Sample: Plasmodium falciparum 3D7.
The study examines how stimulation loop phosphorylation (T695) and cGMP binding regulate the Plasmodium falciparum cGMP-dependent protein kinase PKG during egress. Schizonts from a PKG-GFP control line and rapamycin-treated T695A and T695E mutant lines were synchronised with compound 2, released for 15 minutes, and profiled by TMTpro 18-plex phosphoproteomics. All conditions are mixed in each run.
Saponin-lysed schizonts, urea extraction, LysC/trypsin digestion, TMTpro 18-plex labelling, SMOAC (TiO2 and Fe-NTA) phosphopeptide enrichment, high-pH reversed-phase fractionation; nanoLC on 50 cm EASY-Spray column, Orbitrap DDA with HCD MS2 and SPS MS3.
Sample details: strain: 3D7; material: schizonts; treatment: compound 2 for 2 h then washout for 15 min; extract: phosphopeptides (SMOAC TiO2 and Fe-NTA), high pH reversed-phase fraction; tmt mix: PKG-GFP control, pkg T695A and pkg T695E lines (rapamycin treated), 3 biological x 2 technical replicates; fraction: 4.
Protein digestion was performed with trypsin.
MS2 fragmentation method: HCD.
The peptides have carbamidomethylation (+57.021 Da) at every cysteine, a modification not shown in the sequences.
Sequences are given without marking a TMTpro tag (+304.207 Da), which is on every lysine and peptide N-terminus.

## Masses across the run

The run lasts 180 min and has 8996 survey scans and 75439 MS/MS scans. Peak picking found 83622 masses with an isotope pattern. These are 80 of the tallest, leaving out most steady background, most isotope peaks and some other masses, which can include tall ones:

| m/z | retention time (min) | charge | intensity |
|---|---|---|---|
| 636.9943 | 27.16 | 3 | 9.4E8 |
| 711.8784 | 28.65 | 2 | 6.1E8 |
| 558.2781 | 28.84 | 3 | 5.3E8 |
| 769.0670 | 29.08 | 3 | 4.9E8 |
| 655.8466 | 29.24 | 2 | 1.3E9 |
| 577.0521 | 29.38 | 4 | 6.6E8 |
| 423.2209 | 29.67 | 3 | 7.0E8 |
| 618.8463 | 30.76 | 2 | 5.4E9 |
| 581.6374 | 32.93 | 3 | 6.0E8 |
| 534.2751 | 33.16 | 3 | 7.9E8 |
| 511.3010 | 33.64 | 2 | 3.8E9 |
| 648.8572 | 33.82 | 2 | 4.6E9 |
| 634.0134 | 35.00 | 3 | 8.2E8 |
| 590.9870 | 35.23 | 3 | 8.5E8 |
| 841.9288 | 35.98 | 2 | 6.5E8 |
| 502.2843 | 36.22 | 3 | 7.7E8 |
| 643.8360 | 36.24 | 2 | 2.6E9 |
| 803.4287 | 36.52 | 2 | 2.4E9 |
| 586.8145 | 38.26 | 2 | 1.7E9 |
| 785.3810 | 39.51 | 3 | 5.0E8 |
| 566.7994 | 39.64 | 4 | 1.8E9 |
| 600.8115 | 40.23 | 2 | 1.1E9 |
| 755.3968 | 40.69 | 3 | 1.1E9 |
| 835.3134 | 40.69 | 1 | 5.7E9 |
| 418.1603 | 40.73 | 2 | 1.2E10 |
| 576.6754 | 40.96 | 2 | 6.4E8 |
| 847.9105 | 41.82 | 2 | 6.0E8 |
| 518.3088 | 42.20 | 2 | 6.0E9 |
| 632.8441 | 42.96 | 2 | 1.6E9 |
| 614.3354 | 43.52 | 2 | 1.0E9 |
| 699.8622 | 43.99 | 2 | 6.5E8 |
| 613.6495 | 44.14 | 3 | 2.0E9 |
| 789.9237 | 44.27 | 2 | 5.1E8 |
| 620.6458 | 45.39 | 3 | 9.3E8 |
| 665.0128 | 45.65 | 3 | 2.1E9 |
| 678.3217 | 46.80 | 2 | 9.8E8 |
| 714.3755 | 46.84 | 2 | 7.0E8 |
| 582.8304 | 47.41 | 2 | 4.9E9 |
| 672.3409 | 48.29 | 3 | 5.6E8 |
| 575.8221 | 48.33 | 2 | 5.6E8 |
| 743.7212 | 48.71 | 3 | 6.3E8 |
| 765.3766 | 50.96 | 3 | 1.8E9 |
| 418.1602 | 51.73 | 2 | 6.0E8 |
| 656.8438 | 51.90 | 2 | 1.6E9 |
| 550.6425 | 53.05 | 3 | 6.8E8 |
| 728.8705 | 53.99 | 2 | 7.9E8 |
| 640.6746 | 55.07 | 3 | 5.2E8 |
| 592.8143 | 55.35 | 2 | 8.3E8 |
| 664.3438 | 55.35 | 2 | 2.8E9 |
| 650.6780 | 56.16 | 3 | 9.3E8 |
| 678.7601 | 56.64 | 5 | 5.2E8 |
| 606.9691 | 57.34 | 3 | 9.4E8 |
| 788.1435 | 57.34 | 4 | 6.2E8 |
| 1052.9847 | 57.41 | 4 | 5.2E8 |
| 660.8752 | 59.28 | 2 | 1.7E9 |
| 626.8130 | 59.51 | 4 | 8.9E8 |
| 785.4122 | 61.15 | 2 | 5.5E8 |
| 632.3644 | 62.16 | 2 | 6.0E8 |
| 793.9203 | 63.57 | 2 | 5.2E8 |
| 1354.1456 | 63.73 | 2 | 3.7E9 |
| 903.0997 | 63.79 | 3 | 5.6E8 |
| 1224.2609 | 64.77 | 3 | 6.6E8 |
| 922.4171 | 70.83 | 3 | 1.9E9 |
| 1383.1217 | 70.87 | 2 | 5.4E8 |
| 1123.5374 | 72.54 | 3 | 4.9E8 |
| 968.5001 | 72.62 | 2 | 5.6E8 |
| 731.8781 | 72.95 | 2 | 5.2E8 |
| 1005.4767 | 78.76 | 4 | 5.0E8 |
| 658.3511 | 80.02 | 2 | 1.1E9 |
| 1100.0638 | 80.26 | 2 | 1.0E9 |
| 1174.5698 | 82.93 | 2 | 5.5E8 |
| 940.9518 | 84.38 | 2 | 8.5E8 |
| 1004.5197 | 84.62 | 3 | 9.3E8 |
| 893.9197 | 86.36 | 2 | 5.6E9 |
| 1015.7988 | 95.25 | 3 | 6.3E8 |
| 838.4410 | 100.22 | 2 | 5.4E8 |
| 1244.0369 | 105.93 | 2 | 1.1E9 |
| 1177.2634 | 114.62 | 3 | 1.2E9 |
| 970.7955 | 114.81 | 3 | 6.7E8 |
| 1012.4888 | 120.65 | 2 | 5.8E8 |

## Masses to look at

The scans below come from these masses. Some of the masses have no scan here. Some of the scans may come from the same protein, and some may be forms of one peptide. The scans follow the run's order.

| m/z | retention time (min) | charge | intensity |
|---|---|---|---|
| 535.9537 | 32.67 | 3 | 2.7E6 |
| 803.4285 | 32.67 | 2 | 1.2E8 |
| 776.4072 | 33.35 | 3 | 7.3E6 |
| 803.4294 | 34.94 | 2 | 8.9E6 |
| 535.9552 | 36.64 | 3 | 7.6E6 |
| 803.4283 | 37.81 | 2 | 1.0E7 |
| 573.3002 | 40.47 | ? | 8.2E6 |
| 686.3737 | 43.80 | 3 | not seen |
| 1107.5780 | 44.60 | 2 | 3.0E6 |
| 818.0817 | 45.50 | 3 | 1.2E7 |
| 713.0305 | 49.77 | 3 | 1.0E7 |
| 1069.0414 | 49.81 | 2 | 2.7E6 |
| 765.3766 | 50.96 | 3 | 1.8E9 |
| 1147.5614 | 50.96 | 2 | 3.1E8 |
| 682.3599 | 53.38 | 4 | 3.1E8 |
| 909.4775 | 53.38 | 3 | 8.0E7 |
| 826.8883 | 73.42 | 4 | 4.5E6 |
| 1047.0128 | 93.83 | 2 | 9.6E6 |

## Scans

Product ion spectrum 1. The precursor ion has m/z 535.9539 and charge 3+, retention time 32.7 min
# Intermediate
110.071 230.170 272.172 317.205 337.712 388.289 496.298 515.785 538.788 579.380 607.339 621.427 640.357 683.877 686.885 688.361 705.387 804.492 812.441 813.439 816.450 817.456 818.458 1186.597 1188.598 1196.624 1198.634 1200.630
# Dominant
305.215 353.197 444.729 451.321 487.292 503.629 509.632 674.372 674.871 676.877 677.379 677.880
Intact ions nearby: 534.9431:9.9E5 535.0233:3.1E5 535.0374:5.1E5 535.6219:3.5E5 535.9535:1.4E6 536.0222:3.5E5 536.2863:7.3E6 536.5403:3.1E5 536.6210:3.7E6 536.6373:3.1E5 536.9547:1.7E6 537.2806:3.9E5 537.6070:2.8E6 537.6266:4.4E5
Interpreted peaks: [(451.321, "y1 +K"), (579.380, "y3 +GA"), (607.339, "b3 +STN"), (305.215, "cleaved tag")]
Best match: STNAAT(ph)PGAK
Certainty: 90%
Source protein: Knob-associated histidine-rich protein (PF3D7_0202000, Q9TY99)

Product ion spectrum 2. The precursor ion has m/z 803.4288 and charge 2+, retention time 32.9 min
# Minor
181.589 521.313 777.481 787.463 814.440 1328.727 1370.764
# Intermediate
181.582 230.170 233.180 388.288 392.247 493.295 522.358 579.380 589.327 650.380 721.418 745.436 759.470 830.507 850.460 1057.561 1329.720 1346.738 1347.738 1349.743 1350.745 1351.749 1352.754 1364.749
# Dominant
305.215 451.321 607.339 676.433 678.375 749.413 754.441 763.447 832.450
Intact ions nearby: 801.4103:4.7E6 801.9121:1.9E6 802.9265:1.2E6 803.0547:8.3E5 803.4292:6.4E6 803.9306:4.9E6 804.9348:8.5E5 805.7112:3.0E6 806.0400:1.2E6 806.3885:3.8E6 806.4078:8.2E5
The same neutral mass as scan 1, in a different charge state and at about the same time. Shared peaks include that scan's b3, y1 and y3.
Interpreted peaks: [(451.321, "y1 +K"), (522.358, "y2 +A"), (579.380, "y3 +G"), (676.433, "y4 +P"), (392.247, "b1 +S"), (493.295, "b2 +T"), (607.339, "b3 +N"), (678.375, "b4 +A"), (749.413, "b5 +A"), (759.470, "y5-H3PO4"), (830.507, "y6-H3PO4"), (589.327, "b3-H2O"), (832.450, "b6-H3PO4"), (1057.561, "b9-H3PO4"), (650.380, "a4"), (721.418, "a5"), (754.441, "prec-H3PO4(2+)"), (305.215, "cleaved tag")]
Best match: STNAAT(ph)PGAK
Certainty: 99%
Source protein: Knob-associated histidine-rich protein (PF3D7_0202000, Q9TY99)

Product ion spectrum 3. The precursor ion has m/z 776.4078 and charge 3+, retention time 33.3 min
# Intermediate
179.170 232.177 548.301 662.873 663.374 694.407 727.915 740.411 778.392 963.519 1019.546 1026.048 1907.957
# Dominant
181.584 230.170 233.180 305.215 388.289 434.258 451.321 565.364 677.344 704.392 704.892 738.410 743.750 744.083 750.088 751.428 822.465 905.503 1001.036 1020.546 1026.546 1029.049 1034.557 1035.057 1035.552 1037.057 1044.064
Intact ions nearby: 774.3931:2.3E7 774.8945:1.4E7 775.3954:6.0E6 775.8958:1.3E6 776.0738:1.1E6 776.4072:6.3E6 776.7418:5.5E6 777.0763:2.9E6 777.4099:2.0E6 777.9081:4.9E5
Interpreted peaks: [(451.321, "y1 +K"), (565.364, "y2 +N"), (694.407, "y3 +E"), (751.428, "y4 +G"), (822.465, "y5 +A"), (434.258, "b1 +E"), (548.301, "b2 +N"), (677.344, "b3 +E"), (778.392, "b4 +T"), (662.873, "b6(2+) +KN"), (905.503, "y6-H3PO4"), (1019.546, "y7-H3PO4"), (704.392, "b7-H3PO4(2+)"), (743.750, "prec-H3PO4(3+)"), (305.215, "cleaved tag"), (663.374, "b6(2+) M+1"), (704.892, "b7-H3PO4(2+) M+1")]
Best match: ENETKNT(ph)AGENK
Certainty: 99%
Source protein: Knob-associated histidine-rich protein (PF3D7_0202000, Q9TY99)

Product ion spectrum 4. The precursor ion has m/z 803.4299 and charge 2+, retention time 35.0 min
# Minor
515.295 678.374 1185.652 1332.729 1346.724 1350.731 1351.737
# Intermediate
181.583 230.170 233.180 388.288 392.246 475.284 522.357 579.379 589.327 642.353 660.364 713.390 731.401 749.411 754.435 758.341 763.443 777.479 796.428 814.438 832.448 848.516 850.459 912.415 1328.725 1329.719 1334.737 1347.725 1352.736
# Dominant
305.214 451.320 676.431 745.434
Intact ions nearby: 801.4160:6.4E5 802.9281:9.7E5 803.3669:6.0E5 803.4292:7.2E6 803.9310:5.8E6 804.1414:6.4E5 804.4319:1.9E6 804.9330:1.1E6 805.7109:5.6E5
The same precursor as scan 2, but 2 min later. A modification may sit on another residue here, which would move the fragments between the two sites. Shared peaks include scan 2's b1, y1, y2, y3 and y4.
Interpreted peaks: [(451.320, "y1 +K"), (522.357, "y2 +A"), (579.379, "y3 +G"), (676.431, "y4 +P"), (777.479, "y5 +T"), (848.516, "y6 +A"), (392.246, "b1 +S"), (758.341, "b4 +T(ph)NA"), (475.284, "b2-H3PO4"), (589.327, "b3-H3PO4"), (660.364, "b4-H3PO4"), (731.401, "b5-H3PO4"), (832.448, "b6-H3PO4"), (912.415, "b6-H2O"), (754.435, "prec-H3PO4(2+)"), (305.214, "cleaved tag")]
Best match: ST(ph)NAATPGAK
Certainty: 98%
Source protein: Knob-associated histidine-rich protein (PF3D7_0202000, Q9TY99)

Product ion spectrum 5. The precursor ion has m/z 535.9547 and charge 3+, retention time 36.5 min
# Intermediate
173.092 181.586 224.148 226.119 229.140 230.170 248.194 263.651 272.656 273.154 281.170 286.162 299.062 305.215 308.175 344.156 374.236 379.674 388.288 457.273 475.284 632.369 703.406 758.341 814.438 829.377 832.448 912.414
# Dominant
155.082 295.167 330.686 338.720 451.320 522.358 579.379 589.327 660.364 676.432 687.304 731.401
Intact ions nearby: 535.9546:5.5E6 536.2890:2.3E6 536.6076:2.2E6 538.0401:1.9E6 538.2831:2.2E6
The same neutral mass as scan 2, in a different charge state, but 4 min later. A modification may sit on another residue here, which would move the fragments between the two sites. Shared peaks include that scan's y1, y2, y3 and y4.
Interpreted peaks: [(451.320, "y1 +K"), (522.358, "y2 +A"), (579.379, "y3 +G"), (676.432, "y4 +P"), (338.720, "y4(2+)"), (687.304, "b3 +S(ph)TN"), (758.341, "b4 +A"), (829.377, "b5 +A"), (475.284, "b2-H3PO4"), (589.327, "b3-H3PO4"), (660.364, "b4-H3PO4"), (731.401, "b5-H3PO4"), (832.448, "b6-H3PO4"), (912.414, "b6-H2O"), (155.082, "int(PG)"), (173.092, "int(AT)"), (226.119, "int(PGA)"), (305.215, "cleaved tag")]
Best match: S(ph)TNAATPGAK
Certainty: 90%
Other contenders: ST(ph)NAATPGAK (prob. 10%)
Positional isomers that this scan does not fully resolve.
Source protein: Knob-associated histidine-rich protein (PF3D7_0202000, Q9TY99)

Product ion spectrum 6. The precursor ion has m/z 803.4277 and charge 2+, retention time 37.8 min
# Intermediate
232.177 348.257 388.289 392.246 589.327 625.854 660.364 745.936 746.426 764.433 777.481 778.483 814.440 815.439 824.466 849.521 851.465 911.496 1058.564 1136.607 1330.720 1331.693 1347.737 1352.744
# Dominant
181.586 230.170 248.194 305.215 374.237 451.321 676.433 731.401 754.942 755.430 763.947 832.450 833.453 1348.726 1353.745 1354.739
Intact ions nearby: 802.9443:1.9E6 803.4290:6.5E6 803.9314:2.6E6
The same precursor as scan 4, but 3 min later. A modification may sit on another residue here, which would move the fragments between the two sites. Shared peaks include that scan's y1, y4 and y5.
Interpreted peaks: [(451.321, "y1 +K"), (676.433, "y4 +PGA"), (777.481, "y5 +T"), (589.327, "b3-H3PO4"), (660.364, "b4-H3PO4"), (731.401, "b5-H3PO4"), (832.450, "b6-H3PO4"), (305.215, "cleaved tag")]
Best match: S(ph)TNAATPGAK
Certainty: 55%
Other contenders: ST(ph)NAATPGAK (prob. 40%)
Positional isomers that this scan does not fully resolve.
Source protein: Knob-associated histidine-rich protein (PF3D7_0202000, Q9TY99)

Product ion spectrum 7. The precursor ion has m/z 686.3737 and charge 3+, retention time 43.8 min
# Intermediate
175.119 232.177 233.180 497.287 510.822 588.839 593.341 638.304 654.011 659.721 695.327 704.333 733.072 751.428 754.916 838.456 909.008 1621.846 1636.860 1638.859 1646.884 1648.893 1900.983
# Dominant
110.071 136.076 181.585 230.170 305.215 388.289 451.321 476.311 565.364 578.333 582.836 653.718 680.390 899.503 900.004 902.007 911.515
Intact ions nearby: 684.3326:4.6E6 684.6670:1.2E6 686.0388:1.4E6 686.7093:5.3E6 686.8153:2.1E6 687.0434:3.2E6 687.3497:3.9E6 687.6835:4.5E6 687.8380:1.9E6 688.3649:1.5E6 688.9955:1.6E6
Interpreted peaks: [(451.321, "y1 +K"), (565.364, "y2 +N"), (680.390, "y3 +D"), (751.428, "y4 +A"), (838.456, "y5 +S"), (476.311, "b3(2+) +KVD"), (510.822, "b4-H3PO4(2+)"), (754.916, "b9-H3PO4(2+)"), (653.718, "prec-H3PO4(3+)"), (305.215, "cleaved tag")]
Best match: KVDS(ph)TSADNK
Certainty: 98%
Source protein: Knob-associated histidine-rich protein (PF3D7_0202000, Q9TY99)

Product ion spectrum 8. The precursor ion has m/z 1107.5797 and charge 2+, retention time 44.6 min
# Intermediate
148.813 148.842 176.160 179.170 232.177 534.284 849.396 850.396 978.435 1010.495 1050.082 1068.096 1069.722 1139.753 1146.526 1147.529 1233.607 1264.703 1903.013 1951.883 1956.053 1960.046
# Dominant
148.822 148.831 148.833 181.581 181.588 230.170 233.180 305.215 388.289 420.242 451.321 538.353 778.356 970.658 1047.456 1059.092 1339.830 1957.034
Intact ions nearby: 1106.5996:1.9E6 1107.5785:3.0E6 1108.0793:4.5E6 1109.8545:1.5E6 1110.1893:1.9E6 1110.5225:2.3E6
Interpreted peaks: [(451.321, "y1 +K"), (538.353, "y2 +S"), (970.658, "y3 +K"), (1069.722, "y4 +V"), (420.242, "b1 +D"), (534.284, "b2 +N"), (778.356, "b4 +ED"), (849.396, "b5 +A"), (978.435, "b6 +E"), (1047.456, "b7-H3PO4"), (1146.526, "b8-H3PO4"), (305.215, "cleaved tag"), (850.396, "b5 M+1"), (1147.529, "b8-H3PO4 M+1")]
Best match: DNEDAES(ph)VKSK
Certainty: 99%
Source protein: Knob-associated histidine-rich protein (PF3D7_0202000, Q9TY99)

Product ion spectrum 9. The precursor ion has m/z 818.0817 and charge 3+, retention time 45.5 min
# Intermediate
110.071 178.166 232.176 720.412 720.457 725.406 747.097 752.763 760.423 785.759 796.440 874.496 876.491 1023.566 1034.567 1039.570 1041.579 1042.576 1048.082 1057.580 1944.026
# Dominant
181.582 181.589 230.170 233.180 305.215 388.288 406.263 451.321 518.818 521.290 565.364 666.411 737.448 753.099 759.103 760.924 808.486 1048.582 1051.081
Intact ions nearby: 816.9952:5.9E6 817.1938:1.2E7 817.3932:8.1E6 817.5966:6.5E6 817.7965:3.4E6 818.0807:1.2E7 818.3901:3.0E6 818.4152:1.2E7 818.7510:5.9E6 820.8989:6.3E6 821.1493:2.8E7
Interpreted peaks: [(451.321, "y1 +K"), (565.364, "y2 +N"), (666.411, "y3 +T"), (737.448, "y4 +A"), (808.486, "y5 +A"), (406.263, "b1 +T"), (521.290, "b2 +D"), (518.818, "b4-H3PO4(2+)"), (305.215, "cleaved tag")]
Best match: TDKT(ph)GAS(ph)TNAATNK
Certainty: 85%
Other contenders: TDKT(ph)GAST(ph)NAATNK (prob. 10%)
Positional isomers that this scan does not fully resolve.
Source protein: Knob-associated histidine-rich protein (PF3D7_0202000, Q9TY99)

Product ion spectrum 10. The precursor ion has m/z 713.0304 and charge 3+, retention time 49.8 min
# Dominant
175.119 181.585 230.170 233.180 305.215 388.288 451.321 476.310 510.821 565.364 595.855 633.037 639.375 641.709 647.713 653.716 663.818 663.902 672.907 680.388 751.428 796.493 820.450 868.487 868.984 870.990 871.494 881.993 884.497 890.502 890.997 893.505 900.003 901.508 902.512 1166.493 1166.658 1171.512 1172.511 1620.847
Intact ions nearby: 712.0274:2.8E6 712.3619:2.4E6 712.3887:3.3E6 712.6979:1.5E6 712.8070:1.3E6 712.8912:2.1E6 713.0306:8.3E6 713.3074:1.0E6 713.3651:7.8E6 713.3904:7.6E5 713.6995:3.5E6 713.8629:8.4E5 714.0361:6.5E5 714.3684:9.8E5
Against scan 7, the neutral mass is about 79.97 Da heavier. Shared peaks include scan 7's b3(2+), y1, y2, y3 and y4.
Interpreted peaks: [(451.321, "y1 +K"), (565.364, "y2 +N"), (680.388, "y3 +D"), (751.428, "y4 +A"), (476.310, "b3(2+) +KVD"), (820.450, "y5-H3PO4"), (510.821, "b4-H3PO4(2+)"), (305.215, "cleaved tag")]
Best match: KVDS(ph)TS(ph)ADNK
Certainty: 95%
Source protein: Knob-associated histidine-rich protein (PF3D7_0202000, Q9TY99)

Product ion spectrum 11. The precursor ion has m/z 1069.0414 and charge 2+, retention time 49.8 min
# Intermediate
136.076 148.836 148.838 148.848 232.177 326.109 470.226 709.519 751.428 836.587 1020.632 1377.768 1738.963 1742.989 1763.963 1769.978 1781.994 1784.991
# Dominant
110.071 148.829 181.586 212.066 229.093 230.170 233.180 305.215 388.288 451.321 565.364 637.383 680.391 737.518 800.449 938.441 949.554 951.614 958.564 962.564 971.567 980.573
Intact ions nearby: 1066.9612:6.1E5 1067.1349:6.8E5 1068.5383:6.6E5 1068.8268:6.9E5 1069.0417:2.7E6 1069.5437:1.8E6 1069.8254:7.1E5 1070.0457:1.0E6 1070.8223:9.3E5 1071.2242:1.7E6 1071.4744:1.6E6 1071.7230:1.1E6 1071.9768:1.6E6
The same neutral mass as scan 10, in a different charge state and at about the same time. Shared peaks include scan 10's y1, y2, y3 and y4.
Interpreted peaks: [(451.321, "y1 +K"), (565.364, "y2 +N"), (680.391, "y3 +D"), (751.428, "y4 +A"), (737.518, "b1 +K"), (836.587, "b2 +V"), (951.614, "b3 +D"), (1020.632, "b4-H3PO4"), (709.519, "a1"), (305.215, "cleaved tag")]
Best match: KVDS(ph)TS(ph)ADNK
Certainty: 70%
Other contenders: KVDS(ph)T(ph)SADNK (prob. 20%); KVDST(ph)S(ph)ADNK (prob. 10%)
Positional isomers that this scan does not fully resolve.
Source protein: Knob-associated histidine-rich protein (PF3D7_0202000, Q9TY99)

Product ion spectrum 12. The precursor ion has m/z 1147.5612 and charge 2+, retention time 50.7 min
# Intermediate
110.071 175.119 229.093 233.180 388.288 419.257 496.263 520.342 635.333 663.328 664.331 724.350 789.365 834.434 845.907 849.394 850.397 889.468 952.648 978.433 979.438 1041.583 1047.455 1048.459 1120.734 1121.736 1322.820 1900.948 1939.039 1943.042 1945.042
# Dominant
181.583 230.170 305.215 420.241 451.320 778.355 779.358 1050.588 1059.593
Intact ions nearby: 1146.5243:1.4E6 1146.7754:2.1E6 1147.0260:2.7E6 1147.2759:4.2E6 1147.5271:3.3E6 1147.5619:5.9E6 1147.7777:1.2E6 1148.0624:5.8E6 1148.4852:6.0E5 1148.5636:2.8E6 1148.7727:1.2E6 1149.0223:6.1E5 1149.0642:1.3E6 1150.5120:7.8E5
Relative to scan 8, the neutral mass is about 79.96 Da heavier. The peaks in common include that scan's b1, b4, b5, b6 and y1.
Interpreted peaks: [(451.320, "y1 +K"), (420.241, "b1 +D"), (663.328, "b3 +NE"), (778.355, "b4 +D"), (849.394, "b5 +A"), (978.433, "b6 +E"), (520.342, "y2-H3PO4"), (952.648, "y3-H3PO4"), (1047.455, "b7-H3PO4"), (635.333, "a3"), (305.215, "cleaved tag"), (779.358, "b4 M+1"), (979.438, "b6 M+1"), (1048.459, "b7-H3PO4 M+1")]
Best match: DNEDAES(ph)VKS(ph)K
Certainty: 99%
Source protein: Knob-associated histidine-rich protein (PF3D7_0202000, Q9TY99)

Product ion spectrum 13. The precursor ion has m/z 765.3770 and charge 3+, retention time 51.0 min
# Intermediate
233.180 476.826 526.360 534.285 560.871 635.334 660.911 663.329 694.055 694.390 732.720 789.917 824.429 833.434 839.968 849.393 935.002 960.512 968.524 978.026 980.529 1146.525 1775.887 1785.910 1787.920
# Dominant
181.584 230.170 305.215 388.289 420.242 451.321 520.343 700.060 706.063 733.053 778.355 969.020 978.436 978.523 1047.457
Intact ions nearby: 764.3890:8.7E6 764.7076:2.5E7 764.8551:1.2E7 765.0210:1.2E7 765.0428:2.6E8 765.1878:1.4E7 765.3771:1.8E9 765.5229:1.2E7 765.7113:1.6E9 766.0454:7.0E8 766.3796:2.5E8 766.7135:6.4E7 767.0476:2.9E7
The same neutral mass as scan 12, at another charge and at about the same time. Recurring here: scan 12's b1, b3, b4, b5, b6 and y1.
Interpreted peaks: [(451.321, "y1 +K"), (420.242, "b1 +D"), (534.285, "b2 +N"), (663.329, "b3 +E"), (778.355, "b4 +D"), (849.393, "b5 +A"), (978.436, "b6 +E"), (520.343, "y2-H3PO4"), (476.826, "y3-H3PO4(2+)"), (526.360, "y4-H3PO4(2+)"), (1047.457, "b7-H3PO4"), (1146.525, "b8-H3PO4"), (789.917, "b9-H3PO4(2+)"), (635.334, "a3"), (732.720, "prec-H3PO4(3+)"), (305.215, "cleaved tag"), (733.053, "prec-H3PO4(3+) M+1")]
Best match: DNEDAES(ph)VKS(ph)K
Certainty: 99%
Source protein: Knob-associated histidine-rich protein (PF3D7_0202000, Q9TY99)

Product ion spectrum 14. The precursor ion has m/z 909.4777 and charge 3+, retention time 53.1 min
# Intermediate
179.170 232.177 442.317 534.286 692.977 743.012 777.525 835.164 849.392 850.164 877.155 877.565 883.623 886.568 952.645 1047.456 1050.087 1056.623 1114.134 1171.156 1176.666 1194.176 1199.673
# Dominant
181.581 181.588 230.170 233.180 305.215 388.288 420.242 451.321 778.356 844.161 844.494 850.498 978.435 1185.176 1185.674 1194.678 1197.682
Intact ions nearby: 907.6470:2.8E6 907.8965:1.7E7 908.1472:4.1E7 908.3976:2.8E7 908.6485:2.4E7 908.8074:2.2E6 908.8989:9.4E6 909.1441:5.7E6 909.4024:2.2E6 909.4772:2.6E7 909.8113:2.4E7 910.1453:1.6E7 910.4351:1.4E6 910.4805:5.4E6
Against scan 13, this peptide measures about 432.30 Da heavier. Recurring here: that scan's b1, b2, b4, b5, b6 and y1.
Interpreted peaks: [(451.321, "y1 +K"), (883.623, "y2 +K"), (442.317, "y2(2+)"), (420.242, "b1 +D"), (534.286, "b2 +N"), (778.356, "b4 +ED"), (849.392, "b5 +A"), (978.435, "b6 +E"), (952.645, "y3-H3PO4"), (692.977, "y4-H3PO4(2+)"), (1047.456, "b7-H3PO4"), (305.215, "cleaved tag")]
Best match: DNEDAES(ph)VKS(ph)KK
Certainty: 99%
Source protein: Knob-associated histidine-rich protein (PF3D7_0202000, Q9TY99)

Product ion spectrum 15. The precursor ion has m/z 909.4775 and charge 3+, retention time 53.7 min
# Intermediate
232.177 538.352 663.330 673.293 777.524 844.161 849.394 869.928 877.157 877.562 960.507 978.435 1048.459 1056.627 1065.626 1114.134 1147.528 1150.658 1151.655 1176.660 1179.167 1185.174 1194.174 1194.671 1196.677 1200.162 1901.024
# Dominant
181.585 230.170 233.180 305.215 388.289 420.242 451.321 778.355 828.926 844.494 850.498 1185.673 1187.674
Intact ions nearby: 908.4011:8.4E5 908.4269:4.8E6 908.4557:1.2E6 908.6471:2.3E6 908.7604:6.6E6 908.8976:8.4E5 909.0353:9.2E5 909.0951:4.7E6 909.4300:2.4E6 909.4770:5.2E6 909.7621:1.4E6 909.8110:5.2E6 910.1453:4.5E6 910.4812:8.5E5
The same precursor as scan 14. Shared peaks include scan 14's b1, b4, b5, b6 and y1.
Interpreted peaks: [(451.321, "y1 +K"), (420.242, "b1 +D"), (663.330, "b3 +NE"), (778.355, "b4 +D"), (849.394, "b5 +A"), (978.435, "b6 +E"), (305.215, "cleaved tag")]
Best match: DNEDAES(ph)VKS(ph)KK
Certainty: 99%
Source protein: Knob-associated histidine-rich protein (PF3D7_0202000, Q9TY99)

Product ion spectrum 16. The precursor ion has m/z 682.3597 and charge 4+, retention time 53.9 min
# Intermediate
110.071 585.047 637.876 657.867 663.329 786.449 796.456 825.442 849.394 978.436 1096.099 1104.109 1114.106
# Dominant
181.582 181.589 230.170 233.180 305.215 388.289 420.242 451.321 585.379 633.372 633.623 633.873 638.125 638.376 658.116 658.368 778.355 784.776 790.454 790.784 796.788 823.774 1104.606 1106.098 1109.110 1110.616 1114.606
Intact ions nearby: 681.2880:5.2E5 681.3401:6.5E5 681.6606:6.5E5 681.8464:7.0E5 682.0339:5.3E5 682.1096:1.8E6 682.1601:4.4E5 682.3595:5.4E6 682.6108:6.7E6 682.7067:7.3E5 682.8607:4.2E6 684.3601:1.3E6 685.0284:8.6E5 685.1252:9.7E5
Same neutral mass as scan 15, at another charge and at about the same time. Recurring here: that scan's b1, b3, b4, b5, b6 and y1.
Interpreted peaks: [(451.321, "y1 +K"), (420.242, "b1 +D"), (663.329, "b3 +NE"), (778.355, "b4 +D"), (849.394, "b5 +A"), (978.436, "b6 +E"), (657.867, "prec-H3PO4(4+)"), (305.215, "cleaved tag"), (658.116, "prec-H3PO4(4+) M+1"), (658.368, "prec-H3PO4(4+) M+2")]
Best match: DNEDAES(ph)VKS(ph)KK
Certainty: 99%
Source protein: Knob-associated histidine-rich protein (PF3D7_0202000, Q9TY99)

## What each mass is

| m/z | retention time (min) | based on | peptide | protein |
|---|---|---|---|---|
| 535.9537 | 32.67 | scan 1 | STNAAT(ph)PGAK | Knob-associated histidine-rich protein (Q9TY99) |
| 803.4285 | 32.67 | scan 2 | STNAAT(ph)PGAK | Knob-associated histidine-rich protein (Q9TY99) |
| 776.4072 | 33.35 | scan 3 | ENETKNT(ph)AGENK | Knob-associated histidine-rich protein (Q9TY99) |
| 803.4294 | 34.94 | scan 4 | ST(ph)NAATPGAK | Knob-associated histidine-rich protein (Q9TY99) |
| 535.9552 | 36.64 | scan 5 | S(ph)TNAATPGAK (site uncertain) | Knob-associated histidine-rich protein (Q9TY99) |
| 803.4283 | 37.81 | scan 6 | S(ph)TNAATPGAK (site uncertain) | Knob-associated histidine-rich protein (Q9TY99) |
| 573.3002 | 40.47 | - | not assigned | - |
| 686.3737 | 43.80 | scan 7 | KVDS(ph)TSADNK | Knob-associated histidine-rich protein (Q9TY99) |
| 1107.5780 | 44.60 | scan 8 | DNEDAES(ph)VKSK | Knob-associated histidine-rich protein (Q9TY99) |
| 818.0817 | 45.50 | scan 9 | TDKT(ph)GAS(ph)TNAATNK (site uncertain) | Knob-associated histidine-rich protein (Q9TY99) |
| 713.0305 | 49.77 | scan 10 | KVDS(ph)TS(ph)ADNK | Knob-associated histidine-rich protein (Q9TY99) |
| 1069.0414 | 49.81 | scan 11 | KVDS(ph)TS(ph)ADNK (site uncertain) | Knob-associated histidine-rich protein (Q9TY99) |
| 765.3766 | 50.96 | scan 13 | DNEDAES(ph)VKS(ph)K | Knob-associated histidine-rich protein (Q9TY99) |
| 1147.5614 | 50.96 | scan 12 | DNEDAES(ph)VKS(ph)K | Knob-associated histidine-rich protein (Q9TY99) |
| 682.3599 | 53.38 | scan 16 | DNEDAES(ph)VKS(ph)KK | Knob-associated histidine-rich protein (Q9TY99) |
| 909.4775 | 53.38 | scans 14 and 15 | DNEDAES(ph)VKS(ph)KK | Knob-associated histidine-rich protein (Q9TY99) |
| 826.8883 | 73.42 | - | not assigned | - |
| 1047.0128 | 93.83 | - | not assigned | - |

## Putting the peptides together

- Scans 1, 2, 3, 4, 5, 6, 7, 8, 9, 10, 11, 12, 13, 14, 15 and 16: 6 peptides of Knob-associated histidine-rich protein (PF3D7_0202000, Q9TY99). These scans cover residues 397-408, 479-510 and 518-531 of its 654 residues.